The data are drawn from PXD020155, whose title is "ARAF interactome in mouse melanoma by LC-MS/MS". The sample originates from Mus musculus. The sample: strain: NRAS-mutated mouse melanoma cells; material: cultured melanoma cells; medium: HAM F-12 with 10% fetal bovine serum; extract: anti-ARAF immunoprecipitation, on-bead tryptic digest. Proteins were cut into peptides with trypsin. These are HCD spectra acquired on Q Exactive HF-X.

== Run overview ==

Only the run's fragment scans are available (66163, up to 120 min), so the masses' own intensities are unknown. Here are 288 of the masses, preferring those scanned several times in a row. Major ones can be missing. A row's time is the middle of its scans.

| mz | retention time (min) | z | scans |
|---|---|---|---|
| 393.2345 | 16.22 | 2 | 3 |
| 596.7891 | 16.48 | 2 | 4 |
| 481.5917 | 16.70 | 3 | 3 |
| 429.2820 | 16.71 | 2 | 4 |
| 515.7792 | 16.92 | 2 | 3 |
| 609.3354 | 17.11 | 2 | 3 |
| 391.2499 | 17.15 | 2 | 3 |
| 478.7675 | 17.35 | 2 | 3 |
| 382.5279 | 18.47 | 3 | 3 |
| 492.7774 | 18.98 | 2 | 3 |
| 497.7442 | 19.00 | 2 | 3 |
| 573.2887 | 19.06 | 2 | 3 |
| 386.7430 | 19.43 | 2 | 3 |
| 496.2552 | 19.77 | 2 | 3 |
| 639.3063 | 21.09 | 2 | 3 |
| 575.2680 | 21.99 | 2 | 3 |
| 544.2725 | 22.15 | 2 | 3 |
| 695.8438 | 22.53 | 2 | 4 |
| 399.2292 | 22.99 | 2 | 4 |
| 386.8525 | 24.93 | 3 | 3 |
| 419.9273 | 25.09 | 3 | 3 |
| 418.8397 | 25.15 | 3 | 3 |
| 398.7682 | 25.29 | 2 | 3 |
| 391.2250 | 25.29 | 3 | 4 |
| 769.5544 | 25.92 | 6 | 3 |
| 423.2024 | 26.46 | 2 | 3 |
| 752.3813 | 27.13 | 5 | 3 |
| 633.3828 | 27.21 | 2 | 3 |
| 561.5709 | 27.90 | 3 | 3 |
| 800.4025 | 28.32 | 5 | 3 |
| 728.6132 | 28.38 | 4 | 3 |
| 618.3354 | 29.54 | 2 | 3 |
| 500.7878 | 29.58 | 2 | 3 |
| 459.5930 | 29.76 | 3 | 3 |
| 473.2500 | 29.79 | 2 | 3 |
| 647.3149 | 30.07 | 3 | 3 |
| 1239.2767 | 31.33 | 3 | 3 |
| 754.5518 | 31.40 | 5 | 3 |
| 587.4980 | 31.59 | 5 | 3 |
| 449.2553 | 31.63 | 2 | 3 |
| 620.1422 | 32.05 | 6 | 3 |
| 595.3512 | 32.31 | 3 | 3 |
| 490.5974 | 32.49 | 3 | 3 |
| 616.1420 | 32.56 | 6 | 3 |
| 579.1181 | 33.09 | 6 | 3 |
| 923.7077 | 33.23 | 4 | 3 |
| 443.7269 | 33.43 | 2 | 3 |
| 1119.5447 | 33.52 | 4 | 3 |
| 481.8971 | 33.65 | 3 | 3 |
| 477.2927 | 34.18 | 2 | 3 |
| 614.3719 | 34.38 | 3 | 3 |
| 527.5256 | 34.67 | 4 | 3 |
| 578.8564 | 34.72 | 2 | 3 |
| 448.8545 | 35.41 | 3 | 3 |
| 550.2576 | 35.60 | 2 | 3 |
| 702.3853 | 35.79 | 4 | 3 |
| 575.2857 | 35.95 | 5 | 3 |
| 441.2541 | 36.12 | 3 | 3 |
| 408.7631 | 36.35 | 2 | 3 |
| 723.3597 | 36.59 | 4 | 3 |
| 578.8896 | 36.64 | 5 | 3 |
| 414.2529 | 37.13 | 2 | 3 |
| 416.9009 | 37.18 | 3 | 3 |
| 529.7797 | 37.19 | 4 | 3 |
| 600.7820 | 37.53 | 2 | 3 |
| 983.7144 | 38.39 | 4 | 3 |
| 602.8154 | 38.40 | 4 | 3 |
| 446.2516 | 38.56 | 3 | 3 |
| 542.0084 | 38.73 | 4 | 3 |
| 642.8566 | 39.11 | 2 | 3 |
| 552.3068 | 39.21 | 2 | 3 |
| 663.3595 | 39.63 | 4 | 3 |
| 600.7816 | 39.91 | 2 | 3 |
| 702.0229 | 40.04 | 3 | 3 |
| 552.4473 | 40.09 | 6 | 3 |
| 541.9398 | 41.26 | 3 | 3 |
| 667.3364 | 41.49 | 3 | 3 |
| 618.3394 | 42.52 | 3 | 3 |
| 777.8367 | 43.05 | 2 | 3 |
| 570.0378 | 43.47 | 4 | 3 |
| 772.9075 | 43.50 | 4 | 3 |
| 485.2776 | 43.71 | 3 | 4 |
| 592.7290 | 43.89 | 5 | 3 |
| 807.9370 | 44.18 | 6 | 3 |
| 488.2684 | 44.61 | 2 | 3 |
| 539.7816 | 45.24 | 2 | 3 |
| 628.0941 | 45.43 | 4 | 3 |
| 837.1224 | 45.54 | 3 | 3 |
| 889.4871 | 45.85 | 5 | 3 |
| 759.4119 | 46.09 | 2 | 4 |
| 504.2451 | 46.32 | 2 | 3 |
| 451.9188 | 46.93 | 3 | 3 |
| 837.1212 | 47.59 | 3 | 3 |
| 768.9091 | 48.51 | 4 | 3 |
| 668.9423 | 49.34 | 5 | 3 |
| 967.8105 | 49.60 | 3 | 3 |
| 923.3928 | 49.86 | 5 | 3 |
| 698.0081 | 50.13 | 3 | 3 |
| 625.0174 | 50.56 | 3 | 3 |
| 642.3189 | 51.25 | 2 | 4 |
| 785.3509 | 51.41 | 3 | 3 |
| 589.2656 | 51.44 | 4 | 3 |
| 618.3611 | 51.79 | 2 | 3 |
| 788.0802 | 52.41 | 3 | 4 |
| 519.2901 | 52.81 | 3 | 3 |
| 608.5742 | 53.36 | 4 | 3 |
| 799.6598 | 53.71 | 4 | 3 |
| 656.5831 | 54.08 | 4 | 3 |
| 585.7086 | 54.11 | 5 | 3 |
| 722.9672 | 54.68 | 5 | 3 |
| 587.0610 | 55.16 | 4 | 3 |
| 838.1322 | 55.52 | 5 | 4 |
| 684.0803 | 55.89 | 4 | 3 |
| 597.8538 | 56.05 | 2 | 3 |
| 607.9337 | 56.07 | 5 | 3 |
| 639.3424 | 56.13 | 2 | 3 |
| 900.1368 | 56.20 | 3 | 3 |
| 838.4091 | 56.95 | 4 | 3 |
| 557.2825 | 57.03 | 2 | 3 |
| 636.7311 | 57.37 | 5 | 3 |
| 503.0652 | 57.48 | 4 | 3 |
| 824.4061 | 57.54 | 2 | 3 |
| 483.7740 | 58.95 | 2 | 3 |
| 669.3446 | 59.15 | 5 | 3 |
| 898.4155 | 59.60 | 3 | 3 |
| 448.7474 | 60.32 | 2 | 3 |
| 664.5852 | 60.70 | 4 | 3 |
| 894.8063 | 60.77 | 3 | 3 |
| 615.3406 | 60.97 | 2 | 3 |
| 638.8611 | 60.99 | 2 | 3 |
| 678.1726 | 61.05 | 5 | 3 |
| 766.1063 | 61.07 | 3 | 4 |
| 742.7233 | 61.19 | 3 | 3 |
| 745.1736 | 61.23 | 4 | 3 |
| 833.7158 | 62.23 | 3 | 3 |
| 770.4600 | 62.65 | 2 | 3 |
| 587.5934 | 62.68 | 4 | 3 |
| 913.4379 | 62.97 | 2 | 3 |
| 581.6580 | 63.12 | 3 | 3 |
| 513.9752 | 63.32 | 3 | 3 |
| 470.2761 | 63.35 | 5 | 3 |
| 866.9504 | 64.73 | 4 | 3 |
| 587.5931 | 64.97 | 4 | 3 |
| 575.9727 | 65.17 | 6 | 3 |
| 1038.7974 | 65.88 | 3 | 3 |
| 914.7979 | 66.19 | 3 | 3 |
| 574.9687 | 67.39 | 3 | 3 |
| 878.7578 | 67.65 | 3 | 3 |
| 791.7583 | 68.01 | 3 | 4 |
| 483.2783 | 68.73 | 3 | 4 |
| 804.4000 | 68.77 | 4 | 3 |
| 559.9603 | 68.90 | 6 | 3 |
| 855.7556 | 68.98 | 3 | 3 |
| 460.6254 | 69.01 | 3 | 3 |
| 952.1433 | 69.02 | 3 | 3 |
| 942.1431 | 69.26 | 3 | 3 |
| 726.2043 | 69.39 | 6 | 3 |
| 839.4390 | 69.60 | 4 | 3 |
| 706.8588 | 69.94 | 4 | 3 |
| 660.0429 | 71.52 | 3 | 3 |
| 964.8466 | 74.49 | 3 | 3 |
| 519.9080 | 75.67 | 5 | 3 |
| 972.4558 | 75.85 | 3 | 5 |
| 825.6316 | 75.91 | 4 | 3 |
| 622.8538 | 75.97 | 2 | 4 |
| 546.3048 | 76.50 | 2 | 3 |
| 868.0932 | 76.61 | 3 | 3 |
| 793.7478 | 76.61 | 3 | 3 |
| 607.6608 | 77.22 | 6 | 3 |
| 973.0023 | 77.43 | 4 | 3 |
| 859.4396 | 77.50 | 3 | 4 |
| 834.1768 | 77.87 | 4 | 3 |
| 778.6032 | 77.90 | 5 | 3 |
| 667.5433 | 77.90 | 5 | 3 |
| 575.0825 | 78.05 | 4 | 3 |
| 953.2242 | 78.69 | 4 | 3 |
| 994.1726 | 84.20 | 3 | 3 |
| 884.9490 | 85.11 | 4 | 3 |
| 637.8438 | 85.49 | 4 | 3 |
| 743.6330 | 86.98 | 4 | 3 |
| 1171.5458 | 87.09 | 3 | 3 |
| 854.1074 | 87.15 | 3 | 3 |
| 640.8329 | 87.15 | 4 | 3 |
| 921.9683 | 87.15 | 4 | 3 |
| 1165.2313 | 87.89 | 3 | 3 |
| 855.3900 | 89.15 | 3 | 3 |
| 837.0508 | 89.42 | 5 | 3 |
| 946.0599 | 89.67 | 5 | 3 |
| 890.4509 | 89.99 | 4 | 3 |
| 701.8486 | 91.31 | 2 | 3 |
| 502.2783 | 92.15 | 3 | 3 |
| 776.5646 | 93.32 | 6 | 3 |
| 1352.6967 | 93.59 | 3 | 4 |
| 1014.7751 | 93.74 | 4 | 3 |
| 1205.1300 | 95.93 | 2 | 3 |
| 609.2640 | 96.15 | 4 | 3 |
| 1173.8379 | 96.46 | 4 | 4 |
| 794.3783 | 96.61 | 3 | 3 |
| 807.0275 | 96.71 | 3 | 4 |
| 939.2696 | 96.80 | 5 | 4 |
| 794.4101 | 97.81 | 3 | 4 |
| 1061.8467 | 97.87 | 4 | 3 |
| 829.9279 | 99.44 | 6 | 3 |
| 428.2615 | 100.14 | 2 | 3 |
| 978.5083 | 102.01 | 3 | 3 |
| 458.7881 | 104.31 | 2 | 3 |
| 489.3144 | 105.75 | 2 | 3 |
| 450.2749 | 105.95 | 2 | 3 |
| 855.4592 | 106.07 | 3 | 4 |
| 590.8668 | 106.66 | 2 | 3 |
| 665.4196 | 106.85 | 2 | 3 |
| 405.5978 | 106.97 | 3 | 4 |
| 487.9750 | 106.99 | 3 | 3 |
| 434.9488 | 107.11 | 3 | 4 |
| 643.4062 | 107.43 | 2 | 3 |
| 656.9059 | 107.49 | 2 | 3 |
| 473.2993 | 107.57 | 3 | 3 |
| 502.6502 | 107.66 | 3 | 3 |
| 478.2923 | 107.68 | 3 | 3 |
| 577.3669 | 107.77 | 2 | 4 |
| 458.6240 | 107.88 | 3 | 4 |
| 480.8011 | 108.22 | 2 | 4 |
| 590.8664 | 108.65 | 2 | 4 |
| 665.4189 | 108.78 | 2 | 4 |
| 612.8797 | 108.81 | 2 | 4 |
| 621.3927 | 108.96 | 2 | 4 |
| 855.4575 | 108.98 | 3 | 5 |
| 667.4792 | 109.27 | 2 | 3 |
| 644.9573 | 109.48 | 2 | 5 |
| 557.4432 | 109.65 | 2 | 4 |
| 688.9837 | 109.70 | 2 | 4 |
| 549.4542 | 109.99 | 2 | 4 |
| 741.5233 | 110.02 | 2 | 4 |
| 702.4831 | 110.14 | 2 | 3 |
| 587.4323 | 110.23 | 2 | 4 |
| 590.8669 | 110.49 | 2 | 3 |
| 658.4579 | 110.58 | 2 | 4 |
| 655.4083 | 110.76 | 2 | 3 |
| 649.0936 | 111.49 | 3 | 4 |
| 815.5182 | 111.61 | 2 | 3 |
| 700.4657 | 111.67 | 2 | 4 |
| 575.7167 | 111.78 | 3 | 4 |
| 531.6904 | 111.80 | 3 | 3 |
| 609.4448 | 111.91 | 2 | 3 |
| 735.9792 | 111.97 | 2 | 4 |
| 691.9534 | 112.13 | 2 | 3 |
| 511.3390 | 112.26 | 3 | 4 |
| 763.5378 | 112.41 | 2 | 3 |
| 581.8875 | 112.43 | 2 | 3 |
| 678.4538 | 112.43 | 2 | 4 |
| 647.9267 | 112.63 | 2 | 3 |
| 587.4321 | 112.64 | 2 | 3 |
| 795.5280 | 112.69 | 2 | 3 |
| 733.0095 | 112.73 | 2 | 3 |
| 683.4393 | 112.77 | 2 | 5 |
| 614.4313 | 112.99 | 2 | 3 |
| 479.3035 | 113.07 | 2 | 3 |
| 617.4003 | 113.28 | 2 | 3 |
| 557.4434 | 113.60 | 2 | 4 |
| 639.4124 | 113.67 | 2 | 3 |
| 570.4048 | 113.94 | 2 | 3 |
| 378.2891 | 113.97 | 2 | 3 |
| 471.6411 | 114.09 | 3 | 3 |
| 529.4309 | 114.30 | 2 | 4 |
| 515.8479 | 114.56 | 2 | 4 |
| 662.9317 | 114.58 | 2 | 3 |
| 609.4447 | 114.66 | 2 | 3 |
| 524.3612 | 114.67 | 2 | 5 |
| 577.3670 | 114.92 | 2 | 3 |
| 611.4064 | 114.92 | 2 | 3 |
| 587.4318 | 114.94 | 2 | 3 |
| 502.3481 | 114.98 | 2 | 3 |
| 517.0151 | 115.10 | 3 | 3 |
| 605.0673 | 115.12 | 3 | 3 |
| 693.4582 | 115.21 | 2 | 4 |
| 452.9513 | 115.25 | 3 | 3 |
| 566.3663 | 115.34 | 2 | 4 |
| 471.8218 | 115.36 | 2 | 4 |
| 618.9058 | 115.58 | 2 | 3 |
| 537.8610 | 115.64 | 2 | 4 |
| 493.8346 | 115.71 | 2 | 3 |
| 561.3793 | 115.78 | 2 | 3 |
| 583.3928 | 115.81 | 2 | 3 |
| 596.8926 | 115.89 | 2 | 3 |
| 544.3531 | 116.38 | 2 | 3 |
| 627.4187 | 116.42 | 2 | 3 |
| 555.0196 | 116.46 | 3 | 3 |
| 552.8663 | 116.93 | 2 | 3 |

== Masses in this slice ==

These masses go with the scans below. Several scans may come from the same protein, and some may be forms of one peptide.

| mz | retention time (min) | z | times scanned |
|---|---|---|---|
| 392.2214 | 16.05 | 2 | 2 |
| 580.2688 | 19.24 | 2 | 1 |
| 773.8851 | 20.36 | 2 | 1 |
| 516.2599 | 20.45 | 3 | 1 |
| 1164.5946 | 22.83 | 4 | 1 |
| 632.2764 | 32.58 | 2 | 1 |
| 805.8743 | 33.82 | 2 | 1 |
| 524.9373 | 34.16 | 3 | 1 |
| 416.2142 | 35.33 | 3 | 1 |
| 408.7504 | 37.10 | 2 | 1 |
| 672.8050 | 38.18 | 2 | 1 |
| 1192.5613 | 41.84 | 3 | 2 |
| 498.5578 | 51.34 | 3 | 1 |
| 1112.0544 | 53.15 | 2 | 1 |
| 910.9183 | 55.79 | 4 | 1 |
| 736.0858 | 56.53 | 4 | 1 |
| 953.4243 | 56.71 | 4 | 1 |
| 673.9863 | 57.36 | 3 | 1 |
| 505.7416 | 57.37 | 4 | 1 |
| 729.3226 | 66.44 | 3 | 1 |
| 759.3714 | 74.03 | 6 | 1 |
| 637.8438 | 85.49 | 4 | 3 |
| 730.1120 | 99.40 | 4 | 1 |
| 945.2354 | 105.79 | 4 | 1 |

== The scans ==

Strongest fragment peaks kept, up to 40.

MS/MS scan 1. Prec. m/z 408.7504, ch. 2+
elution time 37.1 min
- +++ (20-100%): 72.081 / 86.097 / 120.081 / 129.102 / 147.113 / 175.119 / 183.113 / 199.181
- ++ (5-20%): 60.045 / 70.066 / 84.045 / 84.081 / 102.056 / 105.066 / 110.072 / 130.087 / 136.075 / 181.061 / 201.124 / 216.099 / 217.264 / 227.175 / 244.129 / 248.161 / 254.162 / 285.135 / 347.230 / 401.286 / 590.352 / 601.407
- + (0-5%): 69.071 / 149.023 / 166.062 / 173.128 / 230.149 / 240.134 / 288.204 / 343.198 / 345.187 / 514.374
Putative peptide: TNSLLLR
Probability correct: 0.75
Not ruled out: SQSLLLR, probability 0.05; something else, probability 0.20
Protein: Plexin-B3 (Plxnb3, Q9QY40), if the peptide is right
Peak labels (first sequence):
imm(L/I)	86.10
y1	175.12
b2	216.10
y5	601.41
y3	401.29
imm(S)	60.05
y2	288.20
y4	514.37

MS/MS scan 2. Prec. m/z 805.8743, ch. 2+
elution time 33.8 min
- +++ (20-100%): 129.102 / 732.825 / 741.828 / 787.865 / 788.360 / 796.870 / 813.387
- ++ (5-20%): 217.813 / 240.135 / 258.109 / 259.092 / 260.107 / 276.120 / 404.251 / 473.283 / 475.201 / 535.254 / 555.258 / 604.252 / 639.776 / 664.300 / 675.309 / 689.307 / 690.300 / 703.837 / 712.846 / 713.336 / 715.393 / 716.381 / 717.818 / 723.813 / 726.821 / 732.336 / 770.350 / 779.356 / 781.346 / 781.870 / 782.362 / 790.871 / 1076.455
Putative peptide: GERLNQDQLDAVSK, carrying a calcium ion in place of two protons (+37.947 Da) at an undetermined site
Probability correct: 0.40
Not ruled out: something else, probability 0.60
Protein: Caprin-1 (Caprin1, Q60865), if the peptide is right
Peak labels:
precursor-H2O²⁺	796.87
y1-H2O	129.10
b7	813.39
b13²⁺	732.83
b10²⁺	604.25
b12²⁺	689.31
y4	404.25
b13-H2O²⁺	723.81
y12²⁺	712.85
y12-H2O²⁺	703.84
b11²⁺	639.78
y7-NH3	781.35

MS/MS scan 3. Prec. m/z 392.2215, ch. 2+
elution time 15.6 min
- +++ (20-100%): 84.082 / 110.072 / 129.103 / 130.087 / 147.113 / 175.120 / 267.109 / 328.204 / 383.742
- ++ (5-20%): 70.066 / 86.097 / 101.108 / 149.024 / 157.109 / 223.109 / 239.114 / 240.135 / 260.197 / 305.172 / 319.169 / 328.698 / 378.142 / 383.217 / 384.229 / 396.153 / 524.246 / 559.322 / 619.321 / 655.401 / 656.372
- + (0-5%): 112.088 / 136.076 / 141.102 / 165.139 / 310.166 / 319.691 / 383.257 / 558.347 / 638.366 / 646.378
Putative peptide: none found

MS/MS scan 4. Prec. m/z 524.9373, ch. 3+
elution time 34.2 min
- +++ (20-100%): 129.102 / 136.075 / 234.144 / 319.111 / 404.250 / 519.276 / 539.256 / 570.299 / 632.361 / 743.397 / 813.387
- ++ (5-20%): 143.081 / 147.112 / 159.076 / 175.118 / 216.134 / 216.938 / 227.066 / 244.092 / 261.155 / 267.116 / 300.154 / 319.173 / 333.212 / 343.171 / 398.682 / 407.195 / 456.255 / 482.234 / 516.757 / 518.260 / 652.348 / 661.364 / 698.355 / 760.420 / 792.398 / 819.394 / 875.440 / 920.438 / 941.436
Putative peptide: GERLNQDQLDAVSK
Probability correct: 0.99
Protein: Caprin-1 (Caprin1, Q60865)
Peak labels:
y5	519.28
y6	632.36
y1-H2O	129.10
y2	234.14
b5	570.30
b7	813.39
y7-NH3	743.40
y4	404.25
b4	456.26
b6	698.36
y7	760.42
y1	147.11
b7²⁺	407.20
y8	875.44
b3	343.17
b8	941.44
a2	159.08
y3	333.21
internal-QD	244.09
internal-LDA	300.15
y2-H2O	216.13
b7-NH3²⁺	398.68

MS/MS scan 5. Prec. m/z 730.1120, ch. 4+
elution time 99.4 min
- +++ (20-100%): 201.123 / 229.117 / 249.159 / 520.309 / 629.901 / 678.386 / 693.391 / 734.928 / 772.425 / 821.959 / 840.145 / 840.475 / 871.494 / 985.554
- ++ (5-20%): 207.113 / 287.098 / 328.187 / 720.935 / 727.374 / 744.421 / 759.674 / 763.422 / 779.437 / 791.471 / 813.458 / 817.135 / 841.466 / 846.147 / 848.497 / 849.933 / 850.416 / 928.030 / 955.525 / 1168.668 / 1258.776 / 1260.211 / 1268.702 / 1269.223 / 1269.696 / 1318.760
Putative peptide: SFDFIHLDPFGTSVNYLDSAFRNVR
Probability correct: 0.60
Not ruled out: something else, probability 0.40
Protein: tRNA (guanine(27)-N(2))-dimethyltransferase (Trmt1l, A2RSY6), if the peptide is right
Peak labels:
y12²⁺	727.37
a2	207.11
y15²⁺	849.93

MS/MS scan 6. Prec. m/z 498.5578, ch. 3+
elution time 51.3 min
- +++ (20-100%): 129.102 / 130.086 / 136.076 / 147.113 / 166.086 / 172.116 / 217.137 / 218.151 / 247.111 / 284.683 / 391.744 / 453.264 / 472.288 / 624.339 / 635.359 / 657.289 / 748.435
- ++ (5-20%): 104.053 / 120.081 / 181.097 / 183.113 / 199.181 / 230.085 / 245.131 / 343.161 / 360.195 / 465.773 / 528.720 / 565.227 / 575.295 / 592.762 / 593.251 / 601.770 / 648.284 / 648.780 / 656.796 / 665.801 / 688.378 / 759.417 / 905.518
Putative peptide: YQEVTNNLEFAK + a calcium ion in place of two protons (+37.947 Da) (site open)
Probability correct: 0.40
Not ruled out: something else, probability 0.60
Protein: Caprin-1 (Caprin1, Q60865), if the peptide is right
Peak labels:
imm(Y)	136.08
y1-H2O	129.10
y1	147.11
y1-NH3	130.09
y11-NH3²⁺	657.29
y2	218.15
y10-NH3²⁺	593.25
imm(F)	120.08
y10-H2O²⁺	592.76
y10²⁺	601.77
y3²⁺	183.11
y11-H2O²⁺	656.80
y11²⁺	665.80

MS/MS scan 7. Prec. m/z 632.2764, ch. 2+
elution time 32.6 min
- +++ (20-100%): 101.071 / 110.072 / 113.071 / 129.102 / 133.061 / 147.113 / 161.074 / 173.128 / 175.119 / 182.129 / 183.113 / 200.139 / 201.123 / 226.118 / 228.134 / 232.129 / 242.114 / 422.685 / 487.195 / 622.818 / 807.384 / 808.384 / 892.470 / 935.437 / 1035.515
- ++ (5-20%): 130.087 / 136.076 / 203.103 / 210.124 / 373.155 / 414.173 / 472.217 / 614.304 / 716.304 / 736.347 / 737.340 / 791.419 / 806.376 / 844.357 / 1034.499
Putative peptide: GMPQM(ox)NTQQVN
Probability correct: 0.80
Not ruled out: GM(ox)PQMNTQQVN, probability 0.10
Protein: Caprin-1 (Caprin1, Q60865)
Peak labels (first sequence):
y1	133.06
imm(Q)	101.07
y2	232.13
a2	161.07
b4	414.17

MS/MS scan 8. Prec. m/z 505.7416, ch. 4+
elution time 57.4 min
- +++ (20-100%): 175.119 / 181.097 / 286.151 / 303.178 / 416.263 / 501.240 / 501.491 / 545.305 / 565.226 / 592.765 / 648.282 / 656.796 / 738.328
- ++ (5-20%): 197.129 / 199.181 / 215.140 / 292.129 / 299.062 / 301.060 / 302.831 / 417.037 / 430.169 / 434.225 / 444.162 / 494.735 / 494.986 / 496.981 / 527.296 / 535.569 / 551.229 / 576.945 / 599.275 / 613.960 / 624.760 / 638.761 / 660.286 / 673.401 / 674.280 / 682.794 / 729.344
Putative peptide: YQEVTNNLEFAKELQR with a calcium ion in place of two protons (+37.947 Da) (unlocalised)
Probability correct: 0.40
Not ruled out: something else, probability 0.60
Protein: Caprin-1 (Caprin1, Q60865), if the peptide is right
Peak labels:
y4	545.31
y3	416.26
y2	303.18
b12²⁺	738.33
y1	175.12
precursor-NH3⁴⁺	501.49
precursor-H2O⁴⁺	501.24
y2-NH3	286.15
y4-H2O	527.30
y5	673.40
y14³⁺	576.95
b2	292.13

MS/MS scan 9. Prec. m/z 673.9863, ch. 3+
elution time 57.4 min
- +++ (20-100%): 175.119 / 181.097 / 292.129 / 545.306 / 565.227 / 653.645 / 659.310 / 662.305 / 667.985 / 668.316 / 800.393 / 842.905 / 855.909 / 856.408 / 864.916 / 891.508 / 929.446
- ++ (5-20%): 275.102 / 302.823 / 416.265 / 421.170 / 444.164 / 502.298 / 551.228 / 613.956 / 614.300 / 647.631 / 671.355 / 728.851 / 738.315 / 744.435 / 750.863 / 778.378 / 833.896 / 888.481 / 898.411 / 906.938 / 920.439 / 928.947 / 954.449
Putative peptide: YQEVTNNLEFAKELQR, carrying a calcium ion in place of two protons (+37.947 Da) at an undetermined site
Probability correct: 0.90
Protein: Caprin-1 (Caprin1, Q60865)
Peak labels:
y14²⁺	864.92
precursor-NH3³⁺	668.32
b2	292.13
y7	891.51
y14-NH3²⁺	856.41
y13²⁺	800.39
precursor-H2O³⁺	667.99
y14-H2O²⁺	855.91
y1	175.12
y15²⁺ M+1	929.45
y4	545.31
y6	744.44
y12²⁺	750.86
y3	416.27
b12²⁺	738.32
y15²⁺	928.95
b3	421.17
y15-NH3²⁺	920.44
b2-NH3	275.10

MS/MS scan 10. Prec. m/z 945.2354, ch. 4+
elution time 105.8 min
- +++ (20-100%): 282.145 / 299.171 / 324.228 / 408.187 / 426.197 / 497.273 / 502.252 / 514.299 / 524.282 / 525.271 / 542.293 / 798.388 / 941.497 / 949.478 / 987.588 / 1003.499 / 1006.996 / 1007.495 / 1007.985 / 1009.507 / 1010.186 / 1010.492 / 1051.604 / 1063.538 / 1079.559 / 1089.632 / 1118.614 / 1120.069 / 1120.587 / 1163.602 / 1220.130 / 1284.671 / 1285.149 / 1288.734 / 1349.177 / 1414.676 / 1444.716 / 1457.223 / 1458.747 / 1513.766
Putative peptide: QGLSGVPILSEEELSLLDEFYKLVDPERDMSLR
Probability correct: 0.90
Protein: Caprin-1 (Caprin1, Q60865)
Peak labels:
y19²⁺	1163.60
y8²⁺	502.25
y27³⁺	1079.56
y8	1003.50
y17²⁺	1063.54
y24²⁺	1457.22
y16²⁺ M+1	1007.50
y12	1458.75
y20²⁺	1220.13
y16²⁺	1007.00
b3	299.17
y25²⁺	1513.77
b6-H2O	524.28
y21²⁺	1284.67
y15²⁺	949.48
y18²⁺	1120.07
b6	542.29
y22²⁺	1349.18
b6-NH3	525.27
b5-NH3	426.20
a6	514.30
b3-NH3	282.15
y25³⁺	1009.51
internal-PIL	324.23

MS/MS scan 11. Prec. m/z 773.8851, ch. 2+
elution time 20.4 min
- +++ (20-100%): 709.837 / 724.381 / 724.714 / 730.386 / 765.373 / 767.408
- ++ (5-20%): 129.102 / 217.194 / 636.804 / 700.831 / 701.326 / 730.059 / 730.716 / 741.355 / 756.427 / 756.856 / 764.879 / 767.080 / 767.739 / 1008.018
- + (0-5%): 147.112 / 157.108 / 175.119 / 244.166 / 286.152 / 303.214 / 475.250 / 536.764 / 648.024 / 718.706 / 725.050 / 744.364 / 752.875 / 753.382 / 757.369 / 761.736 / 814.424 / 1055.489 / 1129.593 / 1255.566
Putative peptide: REQLMREEAEQK
Probability correct: 0.90
Protein: Caprin-1 (Caprin1, Q60865)
Peak labels:
precursor-NH3²⁺	765.37
precursor-H2O²⁺	764.88
b10²⁺	636.80
y1-H2O	129.10
b11²⁺	700.83
b8²⁺	536.76
b2	286.15
y1	147.11
b10-NH3	1255.57
b8-NH3	1055.49
b6	814.42
y4	475.25

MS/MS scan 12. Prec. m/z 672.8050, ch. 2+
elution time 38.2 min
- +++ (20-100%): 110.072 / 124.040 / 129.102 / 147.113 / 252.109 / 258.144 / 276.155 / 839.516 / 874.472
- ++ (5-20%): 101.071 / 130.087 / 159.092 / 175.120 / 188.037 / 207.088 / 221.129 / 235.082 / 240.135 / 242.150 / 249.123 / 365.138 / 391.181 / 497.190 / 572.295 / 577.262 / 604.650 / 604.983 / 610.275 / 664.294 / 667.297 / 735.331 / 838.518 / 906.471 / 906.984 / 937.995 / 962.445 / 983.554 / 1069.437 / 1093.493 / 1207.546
Putative peptide: HNMNIGTWDEK
Probability correct: 0.99
Protein: YTH domain-containing family protein 3 (Ythdf3, Q8BYK6)
Peak labels:
imm(H)	110.07
y1-H2O	129.10
b2	252.11
y2-H2O	258.14
y2	276.16
y1	147.11
y6	735.33
y9	1093.49
y10	1207.55
b5	610.28
y1-NH3	130.09
y3	391.18
imm(W)	159.09
precursor-NH3²⁺	664.29
b2-NH3	235.08
b4	497.19
y4	577.26
b6	667.30
b3-H2O	365.14

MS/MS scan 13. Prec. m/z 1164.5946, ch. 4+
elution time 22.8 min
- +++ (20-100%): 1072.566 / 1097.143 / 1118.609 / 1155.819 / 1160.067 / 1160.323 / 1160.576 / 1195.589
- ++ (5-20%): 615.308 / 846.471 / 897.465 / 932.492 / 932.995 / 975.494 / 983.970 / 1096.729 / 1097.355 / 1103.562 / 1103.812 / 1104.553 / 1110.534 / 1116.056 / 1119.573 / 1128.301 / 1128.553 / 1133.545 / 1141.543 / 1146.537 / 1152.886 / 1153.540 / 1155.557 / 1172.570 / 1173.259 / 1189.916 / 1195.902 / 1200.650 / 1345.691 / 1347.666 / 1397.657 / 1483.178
Putative peptide: unknown

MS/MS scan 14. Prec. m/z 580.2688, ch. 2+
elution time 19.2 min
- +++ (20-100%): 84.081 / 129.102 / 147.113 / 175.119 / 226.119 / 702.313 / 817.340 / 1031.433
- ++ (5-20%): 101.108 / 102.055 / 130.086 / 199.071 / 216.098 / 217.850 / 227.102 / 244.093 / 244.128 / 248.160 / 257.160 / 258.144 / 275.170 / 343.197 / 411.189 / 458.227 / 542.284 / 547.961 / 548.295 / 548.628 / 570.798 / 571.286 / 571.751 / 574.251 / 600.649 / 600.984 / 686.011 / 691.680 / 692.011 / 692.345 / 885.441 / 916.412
Putative peptide: KDVDGAYM(diox)TK
Probability correct: 0.90
Protein: Keratin, type II cytoskeletal 1 (KRT1, P04264, Homo sapiens) (or a close relative), a common contaminant
Peak labels:
imm(K-NH3)	84.08
y1-H2O	129.10
y6	702.31
y7	817.34
y9	1031.43
y1	147.11
b2-H2O	226.12
y8	916.41
precursor-NH3²⁺	571.75
y3	411.19
y4	574.25
b2-NH3	227.10
b2	244.13
internal-DGA	244.09
y2	248.16
y1-NH3	130.09
a1	101.11
b3	343.20
b4	458.23

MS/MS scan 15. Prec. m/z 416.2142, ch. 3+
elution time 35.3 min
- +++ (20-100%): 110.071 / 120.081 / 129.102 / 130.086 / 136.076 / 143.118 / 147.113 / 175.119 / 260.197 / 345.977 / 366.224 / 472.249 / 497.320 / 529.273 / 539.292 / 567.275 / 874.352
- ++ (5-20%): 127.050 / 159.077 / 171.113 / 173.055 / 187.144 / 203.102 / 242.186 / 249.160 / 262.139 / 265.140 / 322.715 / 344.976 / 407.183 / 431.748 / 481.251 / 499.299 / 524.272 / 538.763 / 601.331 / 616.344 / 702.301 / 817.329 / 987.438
Putative peptide: LGDDDVRTDLK
Probability correct: 0.99
Protein: Caprin-1 (Caprin1, Q60865)
Peak labels:
y2	260.20
y1	147.11
y1-H2O	129.10
y10²⁺	567.28
y8-H2O²⁺	472.25
a2	143.12
y1-NH3	130.09
y6²⁺	366.22
b2	171.11
y8²⁺	481.25
b9	987.44
y2-H2O	242.19
internal-GD	173.06
y9²⁺	538.76

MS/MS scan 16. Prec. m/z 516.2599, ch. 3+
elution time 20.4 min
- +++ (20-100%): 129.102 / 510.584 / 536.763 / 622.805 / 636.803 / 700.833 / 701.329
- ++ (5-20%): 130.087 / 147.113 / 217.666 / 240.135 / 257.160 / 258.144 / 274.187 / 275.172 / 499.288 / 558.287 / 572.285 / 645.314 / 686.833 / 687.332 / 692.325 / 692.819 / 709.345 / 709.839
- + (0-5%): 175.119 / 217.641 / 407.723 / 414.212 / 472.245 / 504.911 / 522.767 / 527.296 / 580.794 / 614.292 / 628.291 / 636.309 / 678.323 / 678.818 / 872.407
The same neutral mass as scan 11, at another charge and at about the same time. Shared peaks include that scan's b8²⁺, b10²⁺, b11²⁺ and y1.
Putative peptide: REQLMREEAEQK
Probability correct: 0.99
Protein: Caprin-1 (Caprin1, Q60865)
Peak labels:
b10²⁺	636.80
y1-H2O	129.10
y10-NH3²⁺	622.81
b11²⁺ M+1	701.33
b11²⁺	700.83
precursor-NH3³⁺	510.58
b8²⁺	536.76
b9²⁺	572.29
y2-NH3	258.14
y11-NH3²⁺	687.33
y11-H2O²⁺	686.83
y1	147.11
y1-NH3	130.09
y2-H2O	257.16
y9-H2O²⁺	558.29
b11-NH3²⁺	692.33
y2	275.17
b10-NH3²⁺	628.29
b3	414.21
b6²⁺	407.72
b7²⁺	472.25
b4	527.30
y7-NH3	872.41

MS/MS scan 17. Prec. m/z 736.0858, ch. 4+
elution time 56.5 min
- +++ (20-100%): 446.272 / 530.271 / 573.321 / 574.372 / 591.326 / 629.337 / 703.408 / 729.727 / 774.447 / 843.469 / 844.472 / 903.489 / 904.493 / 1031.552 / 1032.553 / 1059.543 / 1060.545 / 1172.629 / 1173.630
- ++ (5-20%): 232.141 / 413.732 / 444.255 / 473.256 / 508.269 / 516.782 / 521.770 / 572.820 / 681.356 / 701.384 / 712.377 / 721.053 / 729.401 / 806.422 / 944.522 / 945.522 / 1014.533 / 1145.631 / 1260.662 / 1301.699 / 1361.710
Putative peptide: GGYDGYRPSFSNTPNSGYSQSQFTAPR
Probability correct: 0.60
Not ruled out: something else, probability 0.40
Protein: Caprin-1 (Caprin1, Q60865), if the peptide is right
Peak labels:
y5-H2O	573.32
y5	591.33
y4	444.26
y7	806.42
y6-H2O	701.38
Another precursor seems to contribute: RSTQGVTLTDLQEAEKTIGR/3 at m/z 735.06, with y2 232.14, y4 446.27, b5 530.27, b6 629.34, y6 703.41, y7 774.45, b8 843.47, y8 903.49, b9 944.52, y9 1031.55, b10 1059.54, b11 1172.63

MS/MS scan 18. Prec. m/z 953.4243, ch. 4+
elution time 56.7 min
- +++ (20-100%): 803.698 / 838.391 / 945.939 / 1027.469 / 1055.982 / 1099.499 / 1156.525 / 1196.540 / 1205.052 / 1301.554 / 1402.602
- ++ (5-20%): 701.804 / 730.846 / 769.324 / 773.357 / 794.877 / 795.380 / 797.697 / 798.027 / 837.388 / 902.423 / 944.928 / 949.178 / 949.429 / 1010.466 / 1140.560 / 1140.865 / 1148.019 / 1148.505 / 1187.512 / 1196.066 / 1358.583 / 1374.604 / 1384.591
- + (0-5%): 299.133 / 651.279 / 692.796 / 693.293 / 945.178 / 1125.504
Putative peptide: GGYDGYRPSFSNTPNSGYSQSQFTAPRDYSGYQR
Probability correct: 0.90
Protein: Caprin-1 (Caprin1, Q60865)
Peak labels:
y21²⁺	1205.05
y16²⁺	945.94
b13	1402.60
y18²⁺	1055.98
y21³⁺	803.70
y19²⁺	1099.50
y20²⁺	1156.53
y14²⁺	838.39
y17²⁺	1027.47
y21-NH3²⁺	1196.54
b12	1301.55
b7	769.32
a13	1374.60
b13²⁺	701.80
b11	1187.51
y15²⁺	902.42
b13-H2O	1384.59
y6	773.36
y13²⁺ M+1	795.38
y22³⁺	837.39
y12²⁺	730.85
y13²⁺	794.88
internal-PNS	299.13
b13-NH3²⁺	693.29
b13-H2O²⁺	692.80
b12²⁺	651.28

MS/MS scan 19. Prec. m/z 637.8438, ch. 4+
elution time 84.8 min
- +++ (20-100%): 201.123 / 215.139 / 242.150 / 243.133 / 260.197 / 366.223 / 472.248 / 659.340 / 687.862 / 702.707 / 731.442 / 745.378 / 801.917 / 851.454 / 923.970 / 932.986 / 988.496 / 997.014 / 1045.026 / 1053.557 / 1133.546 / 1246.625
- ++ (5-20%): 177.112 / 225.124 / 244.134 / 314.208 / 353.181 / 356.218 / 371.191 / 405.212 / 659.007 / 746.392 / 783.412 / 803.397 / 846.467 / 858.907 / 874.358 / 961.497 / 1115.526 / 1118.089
Putative peptide: TVLELQYVLDKLGDDDVRTDLK
Probability correct: 0.99
Protein: Caprin-1 (Caprin1, Q60865)
Peak labels:
y2	260.20
y16²⁺	932.99
b2	201.12
internal-LE	243.13
internal-LE-CO	215.14
y10	1133.55
y15²⁺	851.45
y14²⁺	801.92
y17-NH3²⁺	988.50
y18²⁺	1053.56
internal-LQ	242.15
y17²⁺	997.01
y6	731.44
y6²⁺	366.22
y11	1246.63
y12²⁺	687.86
y13²⁺	745.38
y8-H2O²⁺	472.25
y18³⁺	702.71
internal-LEL	356.22
internal-ELQ-H2O	353.18
internal-LE M+1	244.13
y20³⁺	783.41
y8	961.50
internal-LE-H2O	225.12
internal-ELQ	371.19
y7	846.47
y10-H2O	1115.53
internal-LQY	405.21
b3	314.21

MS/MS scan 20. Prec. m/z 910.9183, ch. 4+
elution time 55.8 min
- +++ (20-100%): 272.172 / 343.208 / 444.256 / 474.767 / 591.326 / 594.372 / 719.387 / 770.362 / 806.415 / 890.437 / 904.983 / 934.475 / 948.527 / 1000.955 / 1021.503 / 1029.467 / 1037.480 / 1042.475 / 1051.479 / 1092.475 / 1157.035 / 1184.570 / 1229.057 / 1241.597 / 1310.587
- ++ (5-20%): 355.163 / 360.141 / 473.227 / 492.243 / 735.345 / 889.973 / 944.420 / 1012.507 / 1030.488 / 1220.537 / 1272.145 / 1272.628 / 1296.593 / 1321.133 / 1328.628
Putative peptide: GPANGFRGGYDGYRPSFSNTPNSGYSQSQFTAPR
Probability correct: 0.90
Protein: Caprin-1 (Caprin1, Q60865)
Peak labels:
b20²⁺	1051.48
y9	1021.50
y7	806.42
y2	272.17
y5	591.33
b24²⁺	1229.06
y8	934.48
y3	343.21
b19²⁺	1000.96
y4	444.26
b20-H2O²⁺	1042.48
y6	719.39
b22²⁺	1157.04
y14²⁺	770.36
y10	1184.57
y19-H2O²⁺	1029.47
y11	1241.60
b11	1092.48
b25²⁺	1310.59
y12	1328.63
b24-NH3²⁺	1220.54

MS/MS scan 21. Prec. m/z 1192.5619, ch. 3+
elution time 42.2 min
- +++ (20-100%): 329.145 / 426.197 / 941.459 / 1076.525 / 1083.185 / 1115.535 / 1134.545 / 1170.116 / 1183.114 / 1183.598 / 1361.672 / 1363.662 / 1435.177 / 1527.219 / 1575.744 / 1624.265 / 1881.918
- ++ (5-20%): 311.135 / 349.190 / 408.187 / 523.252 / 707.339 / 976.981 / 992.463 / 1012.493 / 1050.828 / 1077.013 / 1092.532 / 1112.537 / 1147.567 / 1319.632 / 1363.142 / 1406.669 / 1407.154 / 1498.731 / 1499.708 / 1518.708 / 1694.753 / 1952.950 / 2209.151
Putative peptide: SSGPPPPSGSSGSEAAAGAAAPASQHPATGTGAVQTEAMK
Probability correct: 0.90
Protein: Caprin-1 (Caprin1, Q60865)
Peak labels:
y37³⁺	1115.54
y35²⁺	1575.74
y36²⁺	1624.27
y14	1361.67
y19²⁺	941.46
y34²⁺	1527.22
y19	1881.92
b5	426.20
y38³⁺	1134.55
b4	329.15
b34²⁺	1435.18
y23²⁺	1076.53
b8	707.34
y15	1498.73
b5-H2O	408.19
y31²⁺	1406.67
b4-H2O	311.14
y20²⁺	976.98
y30²⁺	1363.14
y11	1092.53
y25²⁺	1147.57
y20	1952.95
y29²⁺	1319.63
b21	1694.75
b6	523.25
y21²⁺	1012.49
y34-NH3²⁺	1518.71
y3	349.19

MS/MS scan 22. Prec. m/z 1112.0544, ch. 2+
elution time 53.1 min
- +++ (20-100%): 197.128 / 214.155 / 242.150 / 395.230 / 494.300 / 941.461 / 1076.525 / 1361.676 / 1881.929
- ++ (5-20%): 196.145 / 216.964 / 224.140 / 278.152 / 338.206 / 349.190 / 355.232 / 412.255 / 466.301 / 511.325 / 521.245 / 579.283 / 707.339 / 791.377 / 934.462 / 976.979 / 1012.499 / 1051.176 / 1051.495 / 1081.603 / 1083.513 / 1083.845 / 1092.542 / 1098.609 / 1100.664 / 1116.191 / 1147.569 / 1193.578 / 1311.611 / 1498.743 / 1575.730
Compared with scan 21, this peptide measures about 1352.57 Da lighter. Recurring here: scan 21's y11, y14, y15, y19, y19²⁺, y20²⁺, y21²⁺ and y23²⁺.
Putative peptide: AGAAAPASQHPATGTGAVQTEAMK
Probability correct: 0.90
Protein: Caprin-1 (Caprin1, Q60865)
Peak labels:
y14	1361.68
y19²⁺	941.46
y23²⁺	1076.53
y19	1881.93
y6	707.34
y15	1498.74
y3	349.19
y21²⁺	1012.50
internal-PASQH	521.25
y5	579.28
y12	1193.58
y20²⁺	976.98
y11	1092.54
y9	934.46
y2	278.15

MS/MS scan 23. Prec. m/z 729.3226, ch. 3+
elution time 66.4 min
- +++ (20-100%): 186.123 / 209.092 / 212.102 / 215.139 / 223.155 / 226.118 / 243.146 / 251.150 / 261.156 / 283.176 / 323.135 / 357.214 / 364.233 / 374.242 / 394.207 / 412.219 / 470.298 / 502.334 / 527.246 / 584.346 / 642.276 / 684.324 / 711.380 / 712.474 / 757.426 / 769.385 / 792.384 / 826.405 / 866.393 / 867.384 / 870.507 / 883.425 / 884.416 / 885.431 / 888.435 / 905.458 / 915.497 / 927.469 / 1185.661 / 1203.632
Putative peptide: DAVNDDDFEPYLSSQTNQK
Probability correct: 0.60
Not ruled out: something else, probability 0.40
Protein: a variant or close relative of YTH domain-containing family protein 3 (Ythdf3, Q8BYK6), if the peptide is right
Peak labels:
y7	792.38
y8	905.46
y8-NH3	888.44

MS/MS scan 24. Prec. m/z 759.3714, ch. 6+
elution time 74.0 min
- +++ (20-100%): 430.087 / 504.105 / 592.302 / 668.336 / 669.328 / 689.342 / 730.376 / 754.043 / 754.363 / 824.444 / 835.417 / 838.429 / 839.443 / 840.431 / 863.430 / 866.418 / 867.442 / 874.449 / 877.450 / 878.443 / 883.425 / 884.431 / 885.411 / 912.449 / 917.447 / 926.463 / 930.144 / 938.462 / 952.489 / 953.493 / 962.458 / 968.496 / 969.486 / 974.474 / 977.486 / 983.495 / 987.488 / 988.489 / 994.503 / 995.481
Putative peptide: unassigned

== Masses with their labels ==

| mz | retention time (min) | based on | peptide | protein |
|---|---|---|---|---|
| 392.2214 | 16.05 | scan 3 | not assigned | - |
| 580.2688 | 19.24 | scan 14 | KDVDGAYM(diox)TK | KRT1 of Homo sapiens (or a close relative), a contaminant |
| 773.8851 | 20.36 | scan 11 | REQLMREEAEQK | Caprin1 |
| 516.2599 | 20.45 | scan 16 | REQLMREEAEQK | Caprin1 |
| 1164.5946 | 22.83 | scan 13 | not assigned | - |
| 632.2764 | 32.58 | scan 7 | GMPQM(ox)NTQQVN (site uncertain) | Caprin1 |
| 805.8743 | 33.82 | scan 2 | GERLNQDQLDAVSK with a calcium ion in place of two protons (+37.947 Da); the site is not settled (only a guess) | Caprin1, if the peptide is right |
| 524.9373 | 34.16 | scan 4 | GERLNQDQLDAVSK | Caprin1 |
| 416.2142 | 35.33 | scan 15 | LGDDDVRTDLK | Caprin1 |
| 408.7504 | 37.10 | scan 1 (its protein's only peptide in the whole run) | TNSLLLR (uncertain) | Plxnb3, if the peptide is right (rests on one peptide) |
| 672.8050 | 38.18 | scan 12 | HNMNIGTWDEK | Ythdf3 |
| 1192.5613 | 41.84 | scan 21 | SSGPPPPSGSSGSEAAAGAAAPASQHPATGTGAVQTEAMK | Caprin1 |
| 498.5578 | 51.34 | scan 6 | YQEVTNNLEFAK with a calcium ion in place of two protons (+37.947 Da); the site is not settled (only a guess) | Caprin1, if the peptide is right |
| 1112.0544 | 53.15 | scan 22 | AGAAAPASQHPATGTGAVQTEAMK | Caprin1 |
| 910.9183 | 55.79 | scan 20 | GPANGFRGGYDGYRPSFSNTPNSGYSQSQFTAPR | Caprin1 |
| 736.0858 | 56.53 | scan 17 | GGYDGYRPSFSNTPNSGYSQSQFTAPR (uncertain) | Caprin1, if the peptide is right |
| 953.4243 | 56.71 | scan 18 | GGYDGYRPSFSNTPNSGYSQSQFTAPRDYSGYQR | Caprin1 |
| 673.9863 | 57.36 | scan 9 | YQEVTNNLEFAKELQR, carrying a calcium ion in place of two protons (+37.947 Da) at an undetermined site | Caprin1 |
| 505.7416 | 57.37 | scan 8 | YQEVTNNLEFAKELQR and a calcium ion in place of two protons (+37.947 Da), position not fixed by the fragments (only a guess) | Caprin1, if the peptide is right |
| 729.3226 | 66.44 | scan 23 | DAVNDDDFEPYLSSQTNQK (uncertain) | a variant or close relative of Ythdf3, if the peptide is right |
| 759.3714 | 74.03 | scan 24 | not assigned | - |
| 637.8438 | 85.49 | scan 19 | TVLELQYVLDKLGDDDVRTDLK | Caprin1 |
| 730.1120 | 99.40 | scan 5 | SFDFIHLDPFGTSVNYLDSAFRNVR (uncertain) | Trmt1l, if the peptide is right |
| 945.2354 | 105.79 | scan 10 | QGLSGVPILSEEELSLLDEFYKLVDPERDMSLR | Caprin1 |

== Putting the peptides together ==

- Scans 4, 7, 9, 10, 11, 15, 16, 18, 19, 20, 21 and 22: 11 peptides of Caprin-1 (Caprin1, Q60865). These scans cover residues 14-53, 83-112, 131-142, 146-200, 625-665 and 697-707 of its 707 residues. Scans 2, 6, 8 and 17 may belong here too.